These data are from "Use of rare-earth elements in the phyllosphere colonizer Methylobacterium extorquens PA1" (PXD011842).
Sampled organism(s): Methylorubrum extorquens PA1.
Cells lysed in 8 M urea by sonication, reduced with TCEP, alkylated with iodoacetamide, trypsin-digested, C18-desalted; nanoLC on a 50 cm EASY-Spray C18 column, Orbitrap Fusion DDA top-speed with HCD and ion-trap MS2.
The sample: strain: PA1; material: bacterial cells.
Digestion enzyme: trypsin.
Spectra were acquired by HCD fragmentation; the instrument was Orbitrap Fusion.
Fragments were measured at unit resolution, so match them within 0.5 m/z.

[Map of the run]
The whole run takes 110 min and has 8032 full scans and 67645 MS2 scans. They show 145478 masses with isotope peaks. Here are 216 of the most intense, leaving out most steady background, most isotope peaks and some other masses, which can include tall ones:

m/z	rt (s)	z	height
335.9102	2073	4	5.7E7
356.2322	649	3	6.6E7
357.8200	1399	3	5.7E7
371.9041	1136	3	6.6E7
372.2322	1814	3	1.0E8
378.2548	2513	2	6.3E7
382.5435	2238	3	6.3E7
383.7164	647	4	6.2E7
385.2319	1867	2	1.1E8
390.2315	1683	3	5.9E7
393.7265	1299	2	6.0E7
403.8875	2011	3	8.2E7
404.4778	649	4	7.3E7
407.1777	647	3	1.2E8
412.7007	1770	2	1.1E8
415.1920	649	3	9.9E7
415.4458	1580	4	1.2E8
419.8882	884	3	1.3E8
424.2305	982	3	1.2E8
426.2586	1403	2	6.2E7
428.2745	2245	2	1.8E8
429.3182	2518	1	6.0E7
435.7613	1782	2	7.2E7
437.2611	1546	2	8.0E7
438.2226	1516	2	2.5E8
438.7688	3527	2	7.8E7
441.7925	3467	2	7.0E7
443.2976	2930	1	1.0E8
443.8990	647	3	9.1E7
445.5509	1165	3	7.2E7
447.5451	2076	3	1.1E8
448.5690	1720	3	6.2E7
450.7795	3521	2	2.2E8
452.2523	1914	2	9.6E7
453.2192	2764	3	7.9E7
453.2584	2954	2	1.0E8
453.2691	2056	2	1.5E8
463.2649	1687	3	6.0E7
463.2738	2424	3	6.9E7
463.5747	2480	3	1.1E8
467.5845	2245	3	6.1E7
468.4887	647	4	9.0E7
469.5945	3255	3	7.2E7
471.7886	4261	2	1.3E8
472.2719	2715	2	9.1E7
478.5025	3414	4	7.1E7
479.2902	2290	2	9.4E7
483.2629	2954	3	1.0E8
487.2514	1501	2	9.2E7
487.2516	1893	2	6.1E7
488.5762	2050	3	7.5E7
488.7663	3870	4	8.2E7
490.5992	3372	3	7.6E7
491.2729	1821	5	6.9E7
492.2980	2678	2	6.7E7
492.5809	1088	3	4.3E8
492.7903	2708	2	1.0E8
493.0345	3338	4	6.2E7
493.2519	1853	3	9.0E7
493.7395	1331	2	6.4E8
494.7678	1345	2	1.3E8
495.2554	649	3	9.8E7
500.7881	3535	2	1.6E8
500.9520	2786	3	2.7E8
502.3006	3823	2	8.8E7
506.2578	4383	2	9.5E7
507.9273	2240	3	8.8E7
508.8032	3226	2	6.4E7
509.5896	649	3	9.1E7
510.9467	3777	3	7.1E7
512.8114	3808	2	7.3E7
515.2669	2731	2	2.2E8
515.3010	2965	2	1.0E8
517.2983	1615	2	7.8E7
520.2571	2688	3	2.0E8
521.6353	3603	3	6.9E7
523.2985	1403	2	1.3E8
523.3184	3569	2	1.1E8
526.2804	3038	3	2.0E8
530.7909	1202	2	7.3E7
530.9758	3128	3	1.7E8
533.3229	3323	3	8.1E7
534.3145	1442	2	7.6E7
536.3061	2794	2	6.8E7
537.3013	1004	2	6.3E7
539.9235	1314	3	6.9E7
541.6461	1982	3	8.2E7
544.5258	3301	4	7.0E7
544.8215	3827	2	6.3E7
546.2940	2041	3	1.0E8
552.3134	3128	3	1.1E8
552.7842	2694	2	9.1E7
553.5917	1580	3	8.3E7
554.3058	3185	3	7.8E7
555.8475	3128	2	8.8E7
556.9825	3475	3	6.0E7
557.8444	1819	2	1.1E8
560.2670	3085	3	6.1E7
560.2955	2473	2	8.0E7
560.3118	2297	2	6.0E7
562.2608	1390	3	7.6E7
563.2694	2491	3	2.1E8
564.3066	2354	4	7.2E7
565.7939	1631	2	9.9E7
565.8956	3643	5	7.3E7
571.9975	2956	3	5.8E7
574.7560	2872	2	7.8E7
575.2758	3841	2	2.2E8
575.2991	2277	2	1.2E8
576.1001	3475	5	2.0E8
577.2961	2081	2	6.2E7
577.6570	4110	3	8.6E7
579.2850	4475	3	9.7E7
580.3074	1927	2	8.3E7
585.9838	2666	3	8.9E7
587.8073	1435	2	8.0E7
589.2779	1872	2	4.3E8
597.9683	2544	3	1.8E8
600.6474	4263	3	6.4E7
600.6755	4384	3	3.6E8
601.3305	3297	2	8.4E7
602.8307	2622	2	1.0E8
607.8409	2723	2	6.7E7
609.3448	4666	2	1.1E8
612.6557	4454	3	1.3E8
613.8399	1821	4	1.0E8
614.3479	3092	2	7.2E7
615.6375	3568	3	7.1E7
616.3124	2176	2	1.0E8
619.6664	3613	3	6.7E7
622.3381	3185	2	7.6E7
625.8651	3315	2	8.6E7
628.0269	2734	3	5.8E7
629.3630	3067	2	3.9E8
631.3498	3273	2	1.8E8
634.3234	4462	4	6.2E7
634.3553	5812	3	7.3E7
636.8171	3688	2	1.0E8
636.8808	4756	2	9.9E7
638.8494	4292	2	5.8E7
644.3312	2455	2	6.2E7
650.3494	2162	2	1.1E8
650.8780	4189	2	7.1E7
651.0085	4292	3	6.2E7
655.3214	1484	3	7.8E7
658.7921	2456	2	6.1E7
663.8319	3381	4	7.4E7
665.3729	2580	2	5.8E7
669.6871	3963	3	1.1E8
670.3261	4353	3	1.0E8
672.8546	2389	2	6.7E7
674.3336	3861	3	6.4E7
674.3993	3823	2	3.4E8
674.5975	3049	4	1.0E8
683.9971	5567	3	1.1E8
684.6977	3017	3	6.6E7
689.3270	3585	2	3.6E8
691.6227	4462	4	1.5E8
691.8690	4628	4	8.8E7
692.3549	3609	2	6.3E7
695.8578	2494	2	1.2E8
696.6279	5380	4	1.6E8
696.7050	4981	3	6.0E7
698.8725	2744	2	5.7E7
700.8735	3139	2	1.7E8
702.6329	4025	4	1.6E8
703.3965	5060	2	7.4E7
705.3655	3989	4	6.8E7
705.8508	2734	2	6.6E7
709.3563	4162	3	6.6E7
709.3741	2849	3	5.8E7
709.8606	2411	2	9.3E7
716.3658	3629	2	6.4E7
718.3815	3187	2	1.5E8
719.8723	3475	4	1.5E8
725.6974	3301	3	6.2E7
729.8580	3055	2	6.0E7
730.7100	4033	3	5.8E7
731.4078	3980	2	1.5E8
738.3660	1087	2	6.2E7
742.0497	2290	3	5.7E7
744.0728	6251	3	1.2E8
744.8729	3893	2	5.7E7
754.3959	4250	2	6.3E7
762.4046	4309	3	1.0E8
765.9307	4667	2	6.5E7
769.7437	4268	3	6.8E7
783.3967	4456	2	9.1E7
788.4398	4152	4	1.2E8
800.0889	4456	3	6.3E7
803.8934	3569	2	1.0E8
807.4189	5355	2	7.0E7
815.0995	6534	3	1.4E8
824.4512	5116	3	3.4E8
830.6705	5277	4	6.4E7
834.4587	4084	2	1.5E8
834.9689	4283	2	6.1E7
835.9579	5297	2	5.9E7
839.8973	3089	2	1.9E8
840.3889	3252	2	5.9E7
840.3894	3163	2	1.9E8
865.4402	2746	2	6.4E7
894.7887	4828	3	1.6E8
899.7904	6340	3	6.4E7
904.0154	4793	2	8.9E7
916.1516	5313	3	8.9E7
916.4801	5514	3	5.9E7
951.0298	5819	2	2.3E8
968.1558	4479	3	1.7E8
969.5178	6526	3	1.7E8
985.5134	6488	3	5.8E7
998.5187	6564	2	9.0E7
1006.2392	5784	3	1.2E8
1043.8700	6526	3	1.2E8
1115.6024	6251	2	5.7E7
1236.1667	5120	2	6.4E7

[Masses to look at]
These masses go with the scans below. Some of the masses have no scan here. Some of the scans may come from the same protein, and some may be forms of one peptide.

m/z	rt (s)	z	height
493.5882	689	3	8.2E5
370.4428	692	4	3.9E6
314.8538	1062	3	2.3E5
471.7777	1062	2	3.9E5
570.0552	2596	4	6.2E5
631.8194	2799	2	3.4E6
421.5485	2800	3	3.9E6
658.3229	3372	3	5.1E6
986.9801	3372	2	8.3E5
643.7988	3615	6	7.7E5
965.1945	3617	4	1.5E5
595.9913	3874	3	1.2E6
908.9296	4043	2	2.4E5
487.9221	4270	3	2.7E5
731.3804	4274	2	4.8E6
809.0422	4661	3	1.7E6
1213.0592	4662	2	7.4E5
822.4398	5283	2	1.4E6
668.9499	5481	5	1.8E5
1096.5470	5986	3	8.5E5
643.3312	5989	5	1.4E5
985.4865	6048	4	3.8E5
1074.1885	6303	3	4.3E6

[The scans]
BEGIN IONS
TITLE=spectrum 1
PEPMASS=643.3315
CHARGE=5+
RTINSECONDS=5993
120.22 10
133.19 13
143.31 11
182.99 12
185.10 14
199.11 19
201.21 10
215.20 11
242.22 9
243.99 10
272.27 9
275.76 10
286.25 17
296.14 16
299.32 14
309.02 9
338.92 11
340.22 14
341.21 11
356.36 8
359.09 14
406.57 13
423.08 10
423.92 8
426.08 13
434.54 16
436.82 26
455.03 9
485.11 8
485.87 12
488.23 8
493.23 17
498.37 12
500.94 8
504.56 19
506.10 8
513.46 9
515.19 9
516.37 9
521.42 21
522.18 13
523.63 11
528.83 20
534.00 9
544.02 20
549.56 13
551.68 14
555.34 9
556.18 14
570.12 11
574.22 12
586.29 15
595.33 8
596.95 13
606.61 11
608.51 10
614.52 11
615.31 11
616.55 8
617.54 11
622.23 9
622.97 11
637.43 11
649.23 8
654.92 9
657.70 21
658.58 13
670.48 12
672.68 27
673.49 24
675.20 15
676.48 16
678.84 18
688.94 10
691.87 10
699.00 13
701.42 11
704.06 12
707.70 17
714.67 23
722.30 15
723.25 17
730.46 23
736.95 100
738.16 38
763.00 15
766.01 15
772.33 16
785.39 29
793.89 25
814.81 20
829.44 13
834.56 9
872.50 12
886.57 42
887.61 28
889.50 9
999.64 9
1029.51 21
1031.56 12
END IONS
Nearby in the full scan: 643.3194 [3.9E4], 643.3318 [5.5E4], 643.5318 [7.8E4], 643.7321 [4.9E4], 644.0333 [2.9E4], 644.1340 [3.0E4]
Assignments: {"y5": 617.54, "y6 +L": 730.46, "y7 +V": 829.44, "y8 +G": 886.57, "y9 +L": 999.64, "y15++": 814.81, "b7": 872.50, "b12++": 736.95, "y8 M+1": 887.61}
Putative peptide: VQEHQHILDENEIVDGIDELGVLLYGHK, probability 99%

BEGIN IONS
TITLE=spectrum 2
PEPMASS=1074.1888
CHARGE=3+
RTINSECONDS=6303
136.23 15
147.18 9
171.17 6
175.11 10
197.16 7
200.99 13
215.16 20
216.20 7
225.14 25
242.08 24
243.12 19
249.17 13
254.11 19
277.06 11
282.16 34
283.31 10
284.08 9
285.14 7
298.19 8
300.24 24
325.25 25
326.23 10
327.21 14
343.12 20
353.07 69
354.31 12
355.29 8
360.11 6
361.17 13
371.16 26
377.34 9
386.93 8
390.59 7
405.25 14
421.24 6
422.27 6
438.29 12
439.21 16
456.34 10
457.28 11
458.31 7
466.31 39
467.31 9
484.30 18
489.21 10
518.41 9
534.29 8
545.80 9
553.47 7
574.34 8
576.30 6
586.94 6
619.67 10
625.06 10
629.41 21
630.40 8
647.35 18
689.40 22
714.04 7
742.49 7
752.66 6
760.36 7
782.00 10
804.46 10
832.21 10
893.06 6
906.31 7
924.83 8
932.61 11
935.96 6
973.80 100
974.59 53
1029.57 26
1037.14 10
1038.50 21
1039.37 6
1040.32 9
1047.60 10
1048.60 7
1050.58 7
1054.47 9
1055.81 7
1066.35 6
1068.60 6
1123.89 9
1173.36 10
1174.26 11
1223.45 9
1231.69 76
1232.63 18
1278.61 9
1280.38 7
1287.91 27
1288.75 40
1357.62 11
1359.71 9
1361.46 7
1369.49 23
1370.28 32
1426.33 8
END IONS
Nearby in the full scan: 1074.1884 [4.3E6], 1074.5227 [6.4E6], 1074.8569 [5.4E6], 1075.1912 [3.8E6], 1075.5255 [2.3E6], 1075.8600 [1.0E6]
Assignments: {"y1 +R": 175.11, "y3 +AD": 361.17, "y4 +Q": 489.21, "y5 +S": 576.30, "y6 +L": 689.40, "y7 +D": 804.46, "y11": 1357.62, "y14++ +TGF": 832.21, "y15++ +W": 924.83, "y16++ +P": 973.80, "y22++": 1287.91, "y23++ +Y": 1369.49, "b3 +ELG": 300.24, "b4 +A": 371.16, "b5 +L": 484.30, "b6 +Y": 647.35, "b7 +I": 760.36, "b2-H2O": 225.14, "b3-H2O": 282.16, "b5-H2O": 466.31, "b7-H2O": 742.49, "a2": 215.16, "a5": 456.34, "b17++ or y8": 932.61, "y9 or a10": 1047.60, "imm Y": 136.23, "b5-H2O M+1": 467.31}
Putative peptide: ELGALYIDTVAEPWTGFYFDKDLSQADR, probability 99%

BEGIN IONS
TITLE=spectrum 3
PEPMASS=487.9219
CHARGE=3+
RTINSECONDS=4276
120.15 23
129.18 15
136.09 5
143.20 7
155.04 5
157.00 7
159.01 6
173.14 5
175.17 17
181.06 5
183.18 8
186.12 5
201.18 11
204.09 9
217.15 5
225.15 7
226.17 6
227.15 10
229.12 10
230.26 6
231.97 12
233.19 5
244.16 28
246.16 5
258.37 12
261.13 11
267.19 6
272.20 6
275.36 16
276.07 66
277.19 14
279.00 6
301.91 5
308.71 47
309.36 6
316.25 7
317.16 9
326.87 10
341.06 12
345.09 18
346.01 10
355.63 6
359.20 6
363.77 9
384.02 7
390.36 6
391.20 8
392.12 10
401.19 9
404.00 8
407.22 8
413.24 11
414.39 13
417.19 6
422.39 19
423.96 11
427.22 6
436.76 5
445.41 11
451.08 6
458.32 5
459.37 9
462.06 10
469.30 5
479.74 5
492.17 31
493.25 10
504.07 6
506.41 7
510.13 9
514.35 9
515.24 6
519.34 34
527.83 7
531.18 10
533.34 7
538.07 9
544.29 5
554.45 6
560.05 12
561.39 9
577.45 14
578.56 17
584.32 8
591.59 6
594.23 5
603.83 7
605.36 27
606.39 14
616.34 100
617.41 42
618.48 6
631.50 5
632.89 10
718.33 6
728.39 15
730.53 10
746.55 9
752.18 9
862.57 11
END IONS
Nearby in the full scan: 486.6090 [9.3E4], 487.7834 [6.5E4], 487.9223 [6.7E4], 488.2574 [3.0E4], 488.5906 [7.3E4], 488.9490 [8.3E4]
Assignments: {"y1 +R": 175.17, "y2 +T": 276.07, "y3 +D": 391.20, "y4 +A": 462.06, "y5 +G": 519.34, "y6 +P": 616.34, "y6++": 308.71, "b2 +C(cam)A": 231.97, "b3 +I": 345.09, "b4 +F": 492.17, "b5 +L": 605.36, "b6 +L": 718.33, "b7++ +Q": 423.96, "a2": 204.09, "a3": 317.16, "imm F": 120.15, "b4 M+1": 493.25, "b5 M+1": 606.39, "y6 M+1": 617.41}
Putative peptide: C(cam)AIFLLQPGADTR, probability 99%

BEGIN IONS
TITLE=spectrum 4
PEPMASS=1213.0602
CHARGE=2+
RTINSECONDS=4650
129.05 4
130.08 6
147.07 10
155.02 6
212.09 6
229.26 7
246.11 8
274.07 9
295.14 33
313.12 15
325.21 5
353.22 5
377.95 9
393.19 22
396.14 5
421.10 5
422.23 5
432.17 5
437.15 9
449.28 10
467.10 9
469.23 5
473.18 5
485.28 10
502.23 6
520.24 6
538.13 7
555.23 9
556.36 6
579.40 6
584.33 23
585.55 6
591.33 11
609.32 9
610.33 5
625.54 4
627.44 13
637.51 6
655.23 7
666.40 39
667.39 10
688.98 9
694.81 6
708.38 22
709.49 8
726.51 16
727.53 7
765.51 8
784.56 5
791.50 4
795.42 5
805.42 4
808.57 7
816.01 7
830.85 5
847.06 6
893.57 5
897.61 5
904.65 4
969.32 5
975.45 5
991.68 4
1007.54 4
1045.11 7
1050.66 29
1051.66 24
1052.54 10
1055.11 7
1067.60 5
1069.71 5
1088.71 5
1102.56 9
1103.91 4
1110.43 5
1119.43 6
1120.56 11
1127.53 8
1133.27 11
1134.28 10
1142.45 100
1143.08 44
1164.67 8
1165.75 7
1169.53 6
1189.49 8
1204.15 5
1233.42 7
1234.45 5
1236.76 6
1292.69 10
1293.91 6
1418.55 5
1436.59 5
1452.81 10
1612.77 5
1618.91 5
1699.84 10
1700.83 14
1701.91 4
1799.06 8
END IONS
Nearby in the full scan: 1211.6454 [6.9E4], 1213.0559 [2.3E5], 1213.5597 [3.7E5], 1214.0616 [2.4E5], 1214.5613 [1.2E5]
Assignments: {"y1 +K": 147.07, "y2 +V": 246.11, "y3 +F": 393.19, "y4 +W": 579.40, "y5 +S": 666.40, "y6 +V": 765.51, "y9 +PGM": 1050.66, "y10 +N": 1164.67, "y12 +GA": 1292.69, "y13 +C(cam)": 1452.81, "y14 +C(cam)": 1612.77, "y15 +S": 1699.84, "y16 +V": 1799.06, "y22++": 1142.45, "b8": 627.44, "b9 +V": 726.51, "y1-NH3": 130.08, "y2-NH3": 229.26, "b6-H2O": 437.15, "b8-H2O": 609.32, "b9-H2O": 708.38, "b10-H2O": 795.42, "a3": 212.09, "y22-H2O++ or b12": 1133.27, "prec-H2O++": 1204.15, "y5 M+1": 667.39, "b9-H2O M+1": 709.49, "b9 M+1": 727.53, "y9 M+1": 1051.66, "y10 M+1": 1165.75}
Putative peptide: AAPGGTTAVSC(cam)C(cam)GANPGMVSWFVK, probability 99%

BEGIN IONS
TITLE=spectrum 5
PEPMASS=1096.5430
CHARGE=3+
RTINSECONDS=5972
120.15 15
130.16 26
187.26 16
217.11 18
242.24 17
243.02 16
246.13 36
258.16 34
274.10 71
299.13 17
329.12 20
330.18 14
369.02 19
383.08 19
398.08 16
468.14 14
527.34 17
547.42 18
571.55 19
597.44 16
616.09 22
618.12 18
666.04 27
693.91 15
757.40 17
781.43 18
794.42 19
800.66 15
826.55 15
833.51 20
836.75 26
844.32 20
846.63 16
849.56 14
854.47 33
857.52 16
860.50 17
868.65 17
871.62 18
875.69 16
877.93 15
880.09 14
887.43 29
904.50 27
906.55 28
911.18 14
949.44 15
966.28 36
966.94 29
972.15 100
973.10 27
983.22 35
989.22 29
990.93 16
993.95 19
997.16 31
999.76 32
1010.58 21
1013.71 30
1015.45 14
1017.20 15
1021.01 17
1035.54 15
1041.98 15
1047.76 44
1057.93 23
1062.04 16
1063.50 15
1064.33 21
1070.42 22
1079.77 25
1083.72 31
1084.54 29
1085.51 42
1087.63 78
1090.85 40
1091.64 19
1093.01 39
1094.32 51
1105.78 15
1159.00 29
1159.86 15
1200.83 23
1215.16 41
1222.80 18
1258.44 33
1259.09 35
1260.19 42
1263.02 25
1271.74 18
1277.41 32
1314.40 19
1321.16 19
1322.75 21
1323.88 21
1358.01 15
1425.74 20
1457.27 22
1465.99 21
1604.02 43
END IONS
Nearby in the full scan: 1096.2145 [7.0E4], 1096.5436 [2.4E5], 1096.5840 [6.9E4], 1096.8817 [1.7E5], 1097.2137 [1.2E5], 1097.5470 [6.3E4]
Assignments: {"y7": 887.43, "y9 +SI": 1087.63, "y11 +AI": 1271.74, "y14++ +HNE": 826.55, "y16+++ +VT": 618.12, "y17++ +L": 983.22, "y19++ +GF": 1085.51, "y20++ +F": 1159.00, "y21++ +Q": 1222.80, "y22++ +A": 1258.44, "y23++ +Q(deam)": 1322.75, "b8": 844.32, "y9-NH3": 1070.42, "b19-H2O++": 1035.54, "a2": 246.13, "y2 or b2": 274.10, "y10 or b22++": 1200.83, "y26++ or b26++": 1457.27, "prec-H2O+++": 1090.85, "imm F": 120.15}
Putative peptide: SWTPTAQ(deam)AQFGFLVTHNEAISIADYYTVR, probability 55%; or SWTPTAQAQFGFLVTHN(deam)EAISIADYYTVR, probability 20%; or SWTPTAQAQ(deam)FGFLVTHNEAISIADYYTVR, probability 10%; or SWTPTAQAQFGFLVTHNEAISIADYYTVR picked at isotope +1, probability 10%

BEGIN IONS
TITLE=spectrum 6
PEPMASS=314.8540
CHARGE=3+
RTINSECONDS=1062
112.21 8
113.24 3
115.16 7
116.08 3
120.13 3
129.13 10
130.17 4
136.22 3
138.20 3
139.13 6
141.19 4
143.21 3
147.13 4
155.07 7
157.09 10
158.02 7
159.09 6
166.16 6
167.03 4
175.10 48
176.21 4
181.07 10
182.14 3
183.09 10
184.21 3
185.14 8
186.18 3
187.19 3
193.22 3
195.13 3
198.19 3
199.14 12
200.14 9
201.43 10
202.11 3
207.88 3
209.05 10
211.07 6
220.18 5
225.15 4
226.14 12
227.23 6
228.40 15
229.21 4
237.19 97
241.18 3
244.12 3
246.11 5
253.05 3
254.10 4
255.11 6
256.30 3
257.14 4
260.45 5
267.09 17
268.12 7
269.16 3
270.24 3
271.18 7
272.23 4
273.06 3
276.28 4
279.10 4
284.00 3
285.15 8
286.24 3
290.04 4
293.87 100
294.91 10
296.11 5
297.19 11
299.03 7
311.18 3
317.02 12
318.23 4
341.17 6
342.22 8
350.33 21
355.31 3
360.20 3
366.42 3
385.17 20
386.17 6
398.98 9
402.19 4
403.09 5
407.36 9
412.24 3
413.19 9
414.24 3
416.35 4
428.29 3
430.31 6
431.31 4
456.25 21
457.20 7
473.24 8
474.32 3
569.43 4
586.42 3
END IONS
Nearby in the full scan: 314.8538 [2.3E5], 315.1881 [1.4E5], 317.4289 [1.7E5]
Assignments: {"y1 +R": 175.10, "y4 +AAR": 473.24, "y4++": 237.19, "y5 +L": 586.42, "y5++": 293.87, "y6++ +I": 350.33, "y7++ +N": 407.36, "b2 +EN": 244.12, "y1-H2O": 157.09, "b2-H2O": 226.14, "b7++ or y3-NH3": 385.17, "y4 M+1": 474.32}
Putative peptide: ENILAARR, probability 99%

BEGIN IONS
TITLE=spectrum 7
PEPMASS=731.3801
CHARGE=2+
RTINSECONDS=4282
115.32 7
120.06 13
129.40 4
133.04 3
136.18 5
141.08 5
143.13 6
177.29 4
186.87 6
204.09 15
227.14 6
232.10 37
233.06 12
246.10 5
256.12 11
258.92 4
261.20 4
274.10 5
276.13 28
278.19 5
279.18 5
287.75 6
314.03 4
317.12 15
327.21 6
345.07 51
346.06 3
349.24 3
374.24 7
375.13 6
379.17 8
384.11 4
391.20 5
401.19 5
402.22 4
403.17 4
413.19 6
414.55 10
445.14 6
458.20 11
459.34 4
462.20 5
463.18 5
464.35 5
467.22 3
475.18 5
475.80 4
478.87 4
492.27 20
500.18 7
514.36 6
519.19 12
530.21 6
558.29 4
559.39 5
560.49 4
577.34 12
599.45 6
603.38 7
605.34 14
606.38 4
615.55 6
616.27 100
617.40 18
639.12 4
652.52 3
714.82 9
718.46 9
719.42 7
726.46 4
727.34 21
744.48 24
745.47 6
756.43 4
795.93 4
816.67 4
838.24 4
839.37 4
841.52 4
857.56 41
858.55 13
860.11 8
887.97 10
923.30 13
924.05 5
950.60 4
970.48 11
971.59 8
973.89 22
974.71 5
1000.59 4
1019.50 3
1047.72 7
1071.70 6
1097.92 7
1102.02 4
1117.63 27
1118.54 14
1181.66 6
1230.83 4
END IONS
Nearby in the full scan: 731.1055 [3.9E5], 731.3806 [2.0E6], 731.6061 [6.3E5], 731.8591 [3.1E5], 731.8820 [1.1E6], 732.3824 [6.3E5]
The same neutral mass as scan 3, in a different charge state and at about the same time. Recurring here: scan 3's b4, b5, b6, y2, y3, y4, y5 and y6.
Assignments: {"y2 +TR": 276.13, "y3 +D": 391.20, "y4 +A": 462.20, "y5 +G": 519.19, "y6 +P": 616.27, "y7 +Q": 744.48, "y8 +L": 857.56, "y9 +L": 970.48, "y10 +F": 1117.63, "y11 +I": 1230.83, "b2 +C(cam)A": 232.10, "b3 +I": 345.07, "b4 +F": 492.27, "b5 +L": 605.34, "b6 +L": 718.46, "b9 +QPG": 1000.59, "b10 +A": 1071.70, "y3-NH3": 374.24, "y7-H2O": 726.46, "y7-NH3": 727.34, "y8-H2O": 839.37, "b3-H2O": 327.21, "a1": 133.04, "a2": 204.09, "a3": 317.12, "a4": 464.35, "a5": 577.34, "imm F": 120.06, "b5 M+1": 606.38, "y6 M+1": 617.40, "y7 M+1": 745.47, "y8 M+1": 858.55, "y9 M+1": 971.59, "y10 M+1": 1118.54}
Putative peptide: C(cam)AIFLLQPGADTR, probability 99%

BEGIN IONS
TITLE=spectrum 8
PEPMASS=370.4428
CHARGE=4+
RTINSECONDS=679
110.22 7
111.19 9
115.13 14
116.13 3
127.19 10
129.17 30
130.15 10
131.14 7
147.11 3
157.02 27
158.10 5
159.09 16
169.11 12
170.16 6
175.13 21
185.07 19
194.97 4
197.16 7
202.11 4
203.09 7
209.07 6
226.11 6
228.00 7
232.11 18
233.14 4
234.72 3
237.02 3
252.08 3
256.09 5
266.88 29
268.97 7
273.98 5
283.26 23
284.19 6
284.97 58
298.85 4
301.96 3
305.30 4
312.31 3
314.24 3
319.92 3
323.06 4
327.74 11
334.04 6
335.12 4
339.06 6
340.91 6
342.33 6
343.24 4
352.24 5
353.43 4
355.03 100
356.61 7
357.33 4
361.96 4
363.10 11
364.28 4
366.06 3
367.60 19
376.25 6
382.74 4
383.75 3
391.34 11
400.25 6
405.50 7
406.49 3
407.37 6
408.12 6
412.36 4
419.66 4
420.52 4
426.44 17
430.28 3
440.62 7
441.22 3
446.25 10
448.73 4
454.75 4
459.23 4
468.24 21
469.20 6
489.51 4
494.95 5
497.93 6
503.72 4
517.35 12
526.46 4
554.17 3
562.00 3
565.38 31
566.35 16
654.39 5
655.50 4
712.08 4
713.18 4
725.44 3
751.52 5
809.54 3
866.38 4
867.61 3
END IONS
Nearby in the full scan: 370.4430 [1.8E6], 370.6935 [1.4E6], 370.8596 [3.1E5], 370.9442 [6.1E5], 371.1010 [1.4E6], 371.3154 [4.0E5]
Assignments: {"y1 +R": 175.13, "y2 +G": 232.11, "y4 +VH": 468.24, "y5 +P": 565.38, "y5++": 283.26, "y6 +W": 751.52, "y7 +D": 866.38, "y11+++": 426.44, "b2 +SD": 203.09, "y1-H2O": 157.02, "b2-H2O or y3++": 185.07, "imm W": 159.09, "y4 M+1": 469.20}
Putative peptide: SDGPKKDWPVHGR, probability 99%

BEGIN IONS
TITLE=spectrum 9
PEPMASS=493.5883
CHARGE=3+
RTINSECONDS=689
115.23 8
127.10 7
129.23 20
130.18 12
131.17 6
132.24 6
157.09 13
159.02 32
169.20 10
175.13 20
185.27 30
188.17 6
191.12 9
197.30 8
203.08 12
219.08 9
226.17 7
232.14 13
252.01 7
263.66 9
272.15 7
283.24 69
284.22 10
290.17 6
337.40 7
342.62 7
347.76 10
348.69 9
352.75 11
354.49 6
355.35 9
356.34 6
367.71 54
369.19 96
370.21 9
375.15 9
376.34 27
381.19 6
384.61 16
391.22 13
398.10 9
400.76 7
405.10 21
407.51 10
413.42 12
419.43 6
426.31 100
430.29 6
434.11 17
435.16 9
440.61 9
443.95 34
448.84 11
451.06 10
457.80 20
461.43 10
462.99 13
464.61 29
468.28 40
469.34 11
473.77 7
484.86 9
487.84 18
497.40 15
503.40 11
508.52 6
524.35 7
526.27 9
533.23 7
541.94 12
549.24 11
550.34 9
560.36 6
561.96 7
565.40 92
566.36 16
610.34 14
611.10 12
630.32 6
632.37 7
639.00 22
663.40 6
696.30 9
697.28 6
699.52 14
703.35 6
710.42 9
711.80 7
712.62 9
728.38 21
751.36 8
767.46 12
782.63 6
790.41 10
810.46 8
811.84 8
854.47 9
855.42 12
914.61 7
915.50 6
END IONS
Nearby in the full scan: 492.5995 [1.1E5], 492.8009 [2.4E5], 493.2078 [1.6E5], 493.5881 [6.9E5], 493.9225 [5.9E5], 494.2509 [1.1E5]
Same neutral mass as scan 8, in a different charge state and at about the same time. Recurring here: that scan's b2, y1, y2, y4, y5, y5++, y6 and y11+++.
Assignments: {"y1 +R": 175.13, "y2 +G": 232.14, "y3 +H": 369.19, "y3++": 185.27, "y4 +V": 468.28, "y5 +P": 565.40, "y5++": 283.24, "y6 +W": 751.36, "y6++": 376.34, "y9++ +KKD": 561.96, "y10++ +P": 610.34, "y11++ +G": 639.00, "y11+++": 426.31, "y12++ +D": 696.30, "b2 +SD": 203.08, "b7": 728.38, "b8++ +W": 457.80, "y1-H2O": 157.09, "b8-H2O++": 448.84, "prec-H2O+++": 487.84, "imm W": 159.02, "y3 M+1": 370.21, "y4 M+1": 469.34, "y5 M+1": 566.36}
Putative peptide: SDGPKKDWPVHGR, probability 99%

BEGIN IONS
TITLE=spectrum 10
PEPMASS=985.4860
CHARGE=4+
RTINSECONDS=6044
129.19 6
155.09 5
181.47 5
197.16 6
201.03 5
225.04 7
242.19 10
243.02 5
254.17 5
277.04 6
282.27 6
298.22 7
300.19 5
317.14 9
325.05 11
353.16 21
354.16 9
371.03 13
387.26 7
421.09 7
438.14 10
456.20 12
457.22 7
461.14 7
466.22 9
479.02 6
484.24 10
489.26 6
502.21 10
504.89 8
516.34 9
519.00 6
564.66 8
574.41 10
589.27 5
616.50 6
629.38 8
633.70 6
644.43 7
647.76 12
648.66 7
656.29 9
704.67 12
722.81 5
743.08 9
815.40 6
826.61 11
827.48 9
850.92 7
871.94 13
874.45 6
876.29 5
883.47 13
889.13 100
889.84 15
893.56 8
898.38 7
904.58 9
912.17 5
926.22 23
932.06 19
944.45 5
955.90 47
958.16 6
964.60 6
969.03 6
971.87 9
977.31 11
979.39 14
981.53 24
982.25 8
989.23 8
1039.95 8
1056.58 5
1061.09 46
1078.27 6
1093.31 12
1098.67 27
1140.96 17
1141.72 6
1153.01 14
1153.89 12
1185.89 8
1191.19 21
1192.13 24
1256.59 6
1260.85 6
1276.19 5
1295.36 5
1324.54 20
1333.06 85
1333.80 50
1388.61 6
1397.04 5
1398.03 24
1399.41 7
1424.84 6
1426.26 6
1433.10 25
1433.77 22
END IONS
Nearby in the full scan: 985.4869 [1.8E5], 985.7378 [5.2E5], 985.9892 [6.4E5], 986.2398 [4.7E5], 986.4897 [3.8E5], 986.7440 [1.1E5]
Relative to scan 2, this peptide measures about 718.37 Da heavier. The peaks in common include that scan's b3, b4 and b5. Shifted by that mass, divided by the ion's charge: scan 2's y1 to 893.56 (y7 here), y14++ to 1191.19 (y20++ here), y16++ to 1333.06 (y22++ here).
Assignments: {"y7": 893.56, "y8++ +D": 504.89, "y12++": 704.67, "y19++": 1140.96, "y20++ +T": 1191.19, "y22++ +PW": 1333.06, "y22+++": 889.13, "y23+++ +E": 932.06, "y24++ +A": 1433.10, "y24+++": 955.90, "b3 +ELG": 300.19, "b4 +A": 371.03, "b5 +L": 484.24, "b2-H2O": 225.04, "b4-H2O": 353.16, "b5-H2O": 466.22, "b6-H2O": 629.38, "a5": 456.20}
Putative peptide: ELGALYIDTVAEPWTGFYFDKDLSQADRTNYALR, probability 90%

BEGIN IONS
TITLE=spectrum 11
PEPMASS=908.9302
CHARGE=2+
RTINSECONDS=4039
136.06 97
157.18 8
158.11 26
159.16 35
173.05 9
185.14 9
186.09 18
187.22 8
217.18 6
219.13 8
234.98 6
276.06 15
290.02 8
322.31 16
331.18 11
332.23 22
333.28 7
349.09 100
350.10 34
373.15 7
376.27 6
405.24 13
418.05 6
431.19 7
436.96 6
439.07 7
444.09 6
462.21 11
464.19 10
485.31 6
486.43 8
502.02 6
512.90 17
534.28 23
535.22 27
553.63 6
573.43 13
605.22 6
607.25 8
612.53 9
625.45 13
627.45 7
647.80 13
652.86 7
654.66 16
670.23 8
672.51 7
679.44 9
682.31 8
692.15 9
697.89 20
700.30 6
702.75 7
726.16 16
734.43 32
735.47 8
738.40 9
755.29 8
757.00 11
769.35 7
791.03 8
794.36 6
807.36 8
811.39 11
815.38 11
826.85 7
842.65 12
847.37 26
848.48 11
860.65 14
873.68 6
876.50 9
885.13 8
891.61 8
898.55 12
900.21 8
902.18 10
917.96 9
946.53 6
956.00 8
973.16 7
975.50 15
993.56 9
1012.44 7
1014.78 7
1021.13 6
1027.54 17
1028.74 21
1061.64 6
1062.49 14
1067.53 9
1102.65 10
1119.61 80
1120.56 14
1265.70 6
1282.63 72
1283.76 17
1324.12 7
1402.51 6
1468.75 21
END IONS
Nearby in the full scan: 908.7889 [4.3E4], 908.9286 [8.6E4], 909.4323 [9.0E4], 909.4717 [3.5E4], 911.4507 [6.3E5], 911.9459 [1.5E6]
Assignments: {"y2 +TR": 276.06, "y3 +E": 405.24, "y4 +E": 534.28, "y6 +SI": 734.43, "y7 +L": 847.37, "y8 +Q": 975.50, "y9 +S": 1062.49, "y10 +G": 1119.61, "y11 +Y": 1282.63, "y12 +W": 1468.75, "b2 +NA": 186.09, "b3 +Y": 349.09, "b4 +W": 535.22, "b6 +YG": 755.29, "y1-H2O": 157.18, "b3-H2O": 331.18, "b3-NH3": 332.23, "b6-NH3": 738.40, "a5": 670.23, "a2 or y1-NH3": 158.11, "imm Y": 136.06, "imm W": 159.16, "b3 M+1": 350.10, "y6 M+1": 735.47, "y7 M+1": 848.48, "y10 M+1": 1120.56, "y11 M+1": 1283.76}
Putative peptide: NAYWYGSQLSIEETR, probability 99%

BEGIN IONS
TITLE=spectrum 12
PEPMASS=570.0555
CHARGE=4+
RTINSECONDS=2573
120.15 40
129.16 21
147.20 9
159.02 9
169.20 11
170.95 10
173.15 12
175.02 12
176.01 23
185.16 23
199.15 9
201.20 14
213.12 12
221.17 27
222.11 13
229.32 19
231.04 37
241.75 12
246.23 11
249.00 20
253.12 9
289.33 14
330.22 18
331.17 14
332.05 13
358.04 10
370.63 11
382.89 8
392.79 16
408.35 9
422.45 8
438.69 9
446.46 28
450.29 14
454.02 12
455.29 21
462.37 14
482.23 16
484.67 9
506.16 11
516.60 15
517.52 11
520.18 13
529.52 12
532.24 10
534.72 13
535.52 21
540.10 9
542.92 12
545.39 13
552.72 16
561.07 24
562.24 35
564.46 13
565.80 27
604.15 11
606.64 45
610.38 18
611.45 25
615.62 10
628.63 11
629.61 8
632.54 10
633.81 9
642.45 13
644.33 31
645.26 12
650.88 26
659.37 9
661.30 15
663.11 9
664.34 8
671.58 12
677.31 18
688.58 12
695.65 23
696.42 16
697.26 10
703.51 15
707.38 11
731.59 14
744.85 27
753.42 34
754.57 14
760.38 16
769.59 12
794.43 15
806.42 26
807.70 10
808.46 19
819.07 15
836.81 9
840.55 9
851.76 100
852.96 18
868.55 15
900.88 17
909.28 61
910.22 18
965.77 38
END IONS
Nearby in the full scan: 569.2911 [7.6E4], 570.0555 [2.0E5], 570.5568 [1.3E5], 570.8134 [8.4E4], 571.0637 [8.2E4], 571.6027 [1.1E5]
Assignments: {"y1 +R": 175.02, "y4 +HGL": 482.23, "y5 +K": 610.38, "y13++": 753.42, "y15++ +PV": 851.76, "y16+++ +D": 606.64, "y17++ +I": 965.77, "y17+++": 644.33, "b2 +FT": 249.00, "a2": 221.17, "b2-H2O or b4++": 231.04, "y16++ or y8": 909.28, "imm F": 120.15}
Putative peptide: FTVIDPVDTHKDLADKHGLR, probability 99%

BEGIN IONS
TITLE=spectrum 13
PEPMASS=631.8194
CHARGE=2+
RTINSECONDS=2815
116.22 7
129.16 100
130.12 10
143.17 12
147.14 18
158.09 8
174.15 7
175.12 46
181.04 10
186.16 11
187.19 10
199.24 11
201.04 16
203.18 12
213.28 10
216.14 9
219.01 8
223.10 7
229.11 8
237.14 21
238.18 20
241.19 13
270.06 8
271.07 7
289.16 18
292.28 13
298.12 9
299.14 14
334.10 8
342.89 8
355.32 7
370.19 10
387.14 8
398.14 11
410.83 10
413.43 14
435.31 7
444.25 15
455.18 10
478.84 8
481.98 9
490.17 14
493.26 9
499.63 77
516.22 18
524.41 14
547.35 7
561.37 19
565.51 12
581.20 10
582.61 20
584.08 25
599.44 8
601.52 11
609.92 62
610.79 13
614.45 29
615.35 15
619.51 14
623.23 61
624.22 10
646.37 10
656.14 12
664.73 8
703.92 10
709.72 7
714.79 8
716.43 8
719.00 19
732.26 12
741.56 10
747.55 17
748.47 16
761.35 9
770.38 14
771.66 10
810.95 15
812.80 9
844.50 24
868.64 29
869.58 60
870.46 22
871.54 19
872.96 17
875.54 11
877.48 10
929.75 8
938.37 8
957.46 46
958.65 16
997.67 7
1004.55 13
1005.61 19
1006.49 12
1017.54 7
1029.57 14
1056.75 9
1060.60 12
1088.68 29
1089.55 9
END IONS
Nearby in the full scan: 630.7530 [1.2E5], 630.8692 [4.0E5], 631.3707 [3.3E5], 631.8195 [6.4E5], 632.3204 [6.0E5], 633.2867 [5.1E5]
Assignments: {"y1 +R": 175.12, "y4 +ALM": 490.17, "y5 +A": 561.37, "y6 +W": 747.55, "y8 +EE": 1005.61, "b3 +TRE": 387.14, "b4 +E": 516.22, "b7 +WAA": 844.50, "b8 +L": 957.46, "b9 +M": 1088.68, "y2-NH3": 289.16, "b2-NH3": 241.19, "b3-NH3": 370.19, "prec-H2O++": 623.23, "b8 M+1": 958.65, "y8 M+1": 1006.49, "b9 M+1": 1089.55}
Putative peptide: TREEWAALMR, probability 99%

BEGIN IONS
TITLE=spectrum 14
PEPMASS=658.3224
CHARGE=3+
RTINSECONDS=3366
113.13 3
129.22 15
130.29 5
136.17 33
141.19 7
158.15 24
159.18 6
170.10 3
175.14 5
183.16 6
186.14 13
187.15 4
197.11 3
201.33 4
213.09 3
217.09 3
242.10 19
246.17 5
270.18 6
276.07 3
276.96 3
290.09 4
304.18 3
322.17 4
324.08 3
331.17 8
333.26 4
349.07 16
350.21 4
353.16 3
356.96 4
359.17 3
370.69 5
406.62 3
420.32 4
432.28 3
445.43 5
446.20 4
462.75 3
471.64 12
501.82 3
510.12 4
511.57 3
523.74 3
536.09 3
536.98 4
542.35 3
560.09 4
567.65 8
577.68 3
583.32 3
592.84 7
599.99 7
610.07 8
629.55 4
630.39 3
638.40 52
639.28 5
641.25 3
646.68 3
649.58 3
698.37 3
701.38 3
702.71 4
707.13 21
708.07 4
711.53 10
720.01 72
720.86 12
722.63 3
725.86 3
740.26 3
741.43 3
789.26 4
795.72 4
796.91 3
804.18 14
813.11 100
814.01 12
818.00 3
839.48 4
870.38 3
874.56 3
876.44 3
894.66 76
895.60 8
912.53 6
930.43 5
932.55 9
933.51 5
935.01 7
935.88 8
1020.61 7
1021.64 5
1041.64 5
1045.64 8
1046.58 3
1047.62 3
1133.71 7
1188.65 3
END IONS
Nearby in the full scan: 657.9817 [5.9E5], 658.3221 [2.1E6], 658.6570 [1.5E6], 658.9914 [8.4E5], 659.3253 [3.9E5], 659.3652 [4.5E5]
Compared with scan 11, the neutral mass is about 156.10 Da heavier. The peaks in common include scan 11's b2 and b3. Shifted by that mass: that scan's y2 to 432.28 (y3 here).
Assignments: {"y1 +R": 175.14, "y3 +TR": 432.28, "y11++": 638.40, "y12++ +Y": 720.01, "y13++ +W": 813.11, "y14++ +Y": 894.66, "b2 +NA": 186.14, "b3 +Y": 349.07, "b12++": 707.13, "a2 or y1-NH3": 158.15, "y13-H2O++ or y13-NH3++": 804.18, "imm Y": 136.17, "b3 M+1": 350.21}
Putative peptide: NAYWYGSQLSIEETRR, probability 99%

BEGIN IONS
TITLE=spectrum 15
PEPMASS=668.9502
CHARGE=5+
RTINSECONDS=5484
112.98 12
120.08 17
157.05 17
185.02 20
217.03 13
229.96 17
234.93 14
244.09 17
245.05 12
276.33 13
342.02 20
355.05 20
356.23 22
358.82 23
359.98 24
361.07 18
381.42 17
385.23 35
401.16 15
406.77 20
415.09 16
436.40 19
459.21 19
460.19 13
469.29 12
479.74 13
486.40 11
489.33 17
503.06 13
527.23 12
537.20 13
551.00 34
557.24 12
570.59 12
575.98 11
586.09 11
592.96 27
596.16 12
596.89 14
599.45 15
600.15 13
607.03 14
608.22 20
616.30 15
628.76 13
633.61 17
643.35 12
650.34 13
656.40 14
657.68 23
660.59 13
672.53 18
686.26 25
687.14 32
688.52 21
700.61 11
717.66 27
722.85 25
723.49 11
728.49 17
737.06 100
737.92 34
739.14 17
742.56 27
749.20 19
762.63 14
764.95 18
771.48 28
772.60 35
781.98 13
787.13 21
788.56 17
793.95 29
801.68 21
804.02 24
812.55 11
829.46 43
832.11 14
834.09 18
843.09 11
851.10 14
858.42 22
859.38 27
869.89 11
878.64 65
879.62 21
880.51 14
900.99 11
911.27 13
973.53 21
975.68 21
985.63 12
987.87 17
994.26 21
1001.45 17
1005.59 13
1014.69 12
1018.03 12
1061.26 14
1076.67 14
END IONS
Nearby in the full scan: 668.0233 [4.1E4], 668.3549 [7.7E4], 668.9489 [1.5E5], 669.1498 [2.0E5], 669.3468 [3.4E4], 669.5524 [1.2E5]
Compared with scan 1, this peptide measures about 128.09 Da heavier. The peaks in common include that scan's b12++. Shifted by that mass, divided by the ion's charge: that scan's y6 to 858.42 (y7 here), y8 to 1014.69 (y9 here), y15++ to 878.64 (y16++ here).
Assignments: {"y4": 469.29, "y7 +LLY": 858.42, "y9 +GV": 1014.69, "y14++": 771.48, "y16++ +VD": 878.64, "b9++": 551.00, "b11++ +EN": 672.53, "b12++ +E": 737.06, "b14++ +IV": 843.09, "b17++ or b8": 985.63}
Putative peptide: VQEHQHILDENEIVDGIDELGVLLYGHKK, probability 99%

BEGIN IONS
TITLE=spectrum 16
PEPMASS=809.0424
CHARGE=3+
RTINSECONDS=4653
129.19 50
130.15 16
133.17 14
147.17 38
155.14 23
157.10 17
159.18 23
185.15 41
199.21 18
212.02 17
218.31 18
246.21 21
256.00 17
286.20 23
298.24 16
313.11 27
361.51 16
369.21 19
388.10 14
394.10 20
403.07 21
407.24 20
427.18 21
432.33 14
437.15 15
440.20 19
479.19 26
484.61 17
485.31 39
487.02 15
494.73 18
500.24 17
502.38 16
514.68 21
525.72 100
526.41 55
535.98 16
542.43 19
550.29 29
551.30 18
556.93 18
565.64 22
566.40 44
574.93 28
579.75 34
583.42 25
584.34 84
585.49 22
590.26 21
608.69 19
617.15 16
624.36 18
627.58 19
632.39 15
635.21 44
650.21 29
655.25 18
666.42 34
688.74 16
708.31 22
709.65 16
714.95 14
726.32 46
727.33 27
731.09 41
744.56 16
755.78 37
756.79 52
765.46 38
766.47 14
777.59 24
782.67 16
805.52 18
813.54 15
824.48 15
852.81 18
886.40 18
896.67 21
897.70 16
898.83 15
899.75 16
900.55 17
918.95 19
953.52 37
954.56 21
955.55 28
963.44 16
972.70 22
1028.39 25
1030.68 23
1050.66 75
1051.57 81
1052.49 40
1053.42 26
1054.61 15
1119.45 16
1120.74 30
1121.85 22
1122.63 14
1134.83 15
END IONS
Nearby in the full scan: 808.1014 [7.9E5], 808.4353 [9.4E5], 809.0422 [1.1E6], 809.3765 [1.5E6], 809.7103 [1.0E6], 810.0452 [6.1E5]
The same neutral mass as scan 4, in a different charge state and at about the same time. Recurring here: scan 4's y1, y2, y5, y6 and y9.
Assignments: {"y1 +K": 147.17, "y2 +V": 246.21, "y5 +SWF": 666.42, "y6 +V": 765.46, "y7 +M": 896.67, "y8 +G": 953.52, "y9 +P": 1050.66, "b10": 813.54, "y1-H2O": 129.19, "imm W": 159.18, "y6 M+1": 766.47, "y8 M+1": 954.56}
Putative peptide: AAPGGTTAVSC(cam)C(cam)GANPGMVSWFVK, probability 99%

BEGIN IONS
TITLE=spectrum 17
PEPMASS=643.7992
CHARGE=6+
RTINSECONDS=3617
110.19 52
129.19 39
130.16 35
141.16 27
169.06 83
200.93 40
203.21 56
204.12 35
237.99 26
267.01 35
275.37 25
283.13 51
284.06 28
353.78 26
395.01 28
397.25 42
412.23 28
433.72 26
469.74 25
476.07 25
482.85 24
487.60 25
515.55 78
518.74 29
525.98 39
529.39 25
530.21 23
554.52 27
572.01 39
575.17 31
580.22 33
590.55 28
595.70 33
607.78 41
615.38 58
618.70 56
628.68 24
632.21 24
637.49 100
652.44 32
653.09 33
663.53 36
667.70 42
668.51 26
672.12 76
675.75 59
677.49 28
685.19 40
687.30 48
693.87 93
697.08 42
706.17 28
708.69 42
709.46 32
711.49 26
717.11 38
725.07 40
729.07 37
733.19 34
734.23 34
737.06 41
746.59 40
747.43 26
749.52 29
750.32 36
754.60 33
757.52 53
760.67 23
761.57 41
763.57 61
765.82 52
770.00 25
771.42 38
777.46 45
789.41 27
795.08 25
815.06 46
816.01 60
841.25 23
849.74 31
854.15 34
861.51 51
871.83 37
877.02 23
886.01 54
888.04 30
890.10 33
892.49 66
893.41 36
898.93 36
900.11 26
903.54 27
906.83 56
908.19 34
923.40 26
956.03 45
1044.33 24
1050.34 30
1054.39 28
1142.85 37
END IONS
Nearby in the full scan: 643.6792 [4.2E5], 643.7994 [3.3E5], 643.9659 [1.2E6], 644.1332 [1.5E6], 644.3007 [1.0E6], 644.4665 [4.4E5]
Assignments: {"y3 +AGK": 275.37, "y8": 892.49, "y10 +LH": 1142.85, "y23+++": 861.51, "b13++": 789.41, "b4-H2O": 412.23, "b18-H2O++": 1050.34, "y7 or b7": 763.57, "imm H": 110.19, "y8 M+1": 893.41}
Putative peptide: EGNEAVYRPTC(cam)HYAYHPANDAVLSLHEMWGNAGK, probability 90%

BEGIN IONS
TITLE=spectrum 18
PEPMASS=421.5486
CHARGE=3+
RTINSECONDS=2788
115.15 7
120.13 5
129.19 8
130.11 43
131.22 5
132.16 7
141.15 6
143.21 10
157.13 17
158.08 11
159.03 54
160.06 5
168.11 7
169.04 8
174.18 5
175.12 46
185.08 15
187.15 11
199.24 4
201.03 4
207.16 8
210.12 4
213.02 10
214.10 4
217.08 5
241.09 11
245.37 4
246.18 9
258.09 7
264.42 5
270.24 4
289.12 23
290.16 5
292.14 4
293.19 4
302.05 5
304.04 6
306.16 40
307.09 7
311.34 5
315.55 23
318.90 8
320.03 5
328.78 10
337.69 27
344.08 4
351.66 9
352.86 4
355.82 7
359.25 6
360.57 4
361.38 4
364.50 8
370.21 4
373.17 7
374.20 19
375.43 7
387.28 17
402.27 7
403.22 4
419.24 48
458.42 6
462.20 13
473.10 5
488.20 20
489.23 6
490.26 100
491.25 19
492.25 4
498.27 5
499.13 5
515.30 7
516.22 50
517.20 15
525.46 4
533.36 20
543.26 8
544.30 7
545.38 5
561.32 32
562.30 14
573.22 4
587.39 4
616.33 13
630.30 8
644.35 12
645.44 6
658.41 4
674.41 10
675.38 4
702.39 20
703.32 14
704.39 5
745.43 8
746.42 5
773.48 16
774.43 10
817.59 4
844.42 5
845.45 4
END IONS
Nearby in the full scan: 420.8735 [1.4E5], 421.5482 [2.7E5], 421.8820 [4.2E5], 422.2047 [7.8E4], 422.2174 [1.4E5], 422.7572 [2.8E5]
Same neutral mass as scan 13, at another charge and at about the same time. Recurring here: that scan's b4, b7, y1, y4 and y5.
Assignments: {"y1 +R": 175.12, "y2 +M": 306.16, "y3 +L": 419.24, "y4 +A": 490.26, "y5 +A": 561.32, "y6++ +W": 374.20, "b2 +TR": 258.09, "b4 +EE": 516.22, "b5 +W": 702.39, "b5++": 351.66, "b6 +A": 773.48, "b7 +A": 844.42, "y1-H2O": 157.13, "y2-NH3": 289.12, "b2-NH3": 241.09, "b3-NH3": 370.21, "b4-H2O": 498.27, "a3": 359.25, "a4": 488.20, "b3 or b6++": 387.28, "imm W": 159.03, "y4 M+1": 491.25, "b4 M+1": 517.20, "y5 M+1": 562.30, "b6 M+1": 774.43}
Putative peptide: TREEWAALMR, probability 99%

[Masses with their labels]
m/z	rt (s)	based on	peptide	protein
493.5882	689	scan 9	SDGPKKDWPVHGR	Homospermidine synthase (A0A1S1P7Z3)
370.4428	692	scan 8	SDGPKKDWPVHGR	Homospermidine synthase (A0A1S1P7Z3)
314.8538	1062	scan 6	ENILAARR	Homospermidine synthase (A0A1S1P7Z3)
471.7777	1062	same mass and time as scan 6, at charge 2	ENILAARR	Homospermidine synthase (A0A1S1P7Z3)
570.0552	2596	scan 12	FTVIDPVDTHKDLADKHGLR	Homospermidine synthase (A0A1S1P7Z3)
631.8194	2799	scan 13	TREEWAALMR	Homospermidine synthase (A0A1S1P7Z3)
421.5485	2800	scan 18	TREEWAALMR	Homospermidine synthase (A0A1S1P7Z3)
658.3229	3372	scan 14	NAYWYGSQLSIEETRR	Homospermidine synthase (A0A1S1P7Z3)
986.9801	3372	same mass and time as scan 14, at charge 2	NAYWYGSQLSIEETRR	Homospermidine synthase (A0A1S1P7Z3)
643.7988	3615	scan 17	EGNEAVYRPTC(cam)HYAYHPANDAVLSLHEMWGNAGK	Homospermidine synthase (A0A1S1P7Z3)
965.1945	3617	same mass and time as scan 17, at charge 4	EGNEAVYRPTC(cam)HYAYHPANDAVLSLHEMWGNAGK	Homospermidine synthase (A0A1S1P7Z3)
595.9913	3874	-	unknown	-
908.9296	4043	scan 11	NAYWYGSQLSIEETR	Homospermidine synthase (A0A1S1P7Z3)
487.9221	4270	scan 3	C(cam)AIFLLQPGADTR	Homospermidine synthase (A0A1S1P7Z3)
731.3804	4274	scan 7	C(cam)AIFLLQPGADTR	Homospermidine synthase (A0A1S1P7Z3)
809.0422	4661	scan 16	AAPGGTTAVSC(cam)C(cam)GANPGMVSWFVK	Homospermidine synthase (A0A1S1P7Z3)
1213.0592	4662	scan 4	AAPGGTTAVSC(cam)C(cam)GANPGMVSWFVK	Homospermidine synthase (A0A1S1P7Z3)
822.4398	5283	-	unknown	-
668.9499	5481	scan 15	VQEHQHILDENEIVDGIDELGVLLYGHKK	Homospermidine synthase (A0A1S1P7Z3)
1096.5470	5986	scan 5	SWTPTAQ(deam)AQFGFLVTHNEAISIADYYTVR (modification uncertain)	Homospermidine synthase (A0A1S1P7Z3)
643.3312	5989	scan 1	VQEHQHILDENEIVDGIDELGVLLYGHK	Homospermidine synthase (A0A1S1P7Z3)
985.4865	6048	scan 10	ELGALYIDTVAEPWTGFYFDKDLSQADRTNYALR	Homospermidine synthase (A0A1S1P7Z3)
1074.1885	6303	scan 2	ELGALYIDTVAEPWTGFYFDKDLSQADR	Homospermidine synthase (A0A1S1P7Z3)

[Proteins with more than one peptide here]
- Scans 1, 2, 3, 4, 5, 6, 7, 8, 9, 10, 11, 12, 13, 14, 15, 16, 17 and 18: 14 peptides of Homospermidine synthase (BK022_15140, A0A1S1P7Z3, Methylorubrum extorquens). These scans cover residues 2-14, 46-65, 111-176, 195-204, 271-283 and 286-393 of its 482 residues.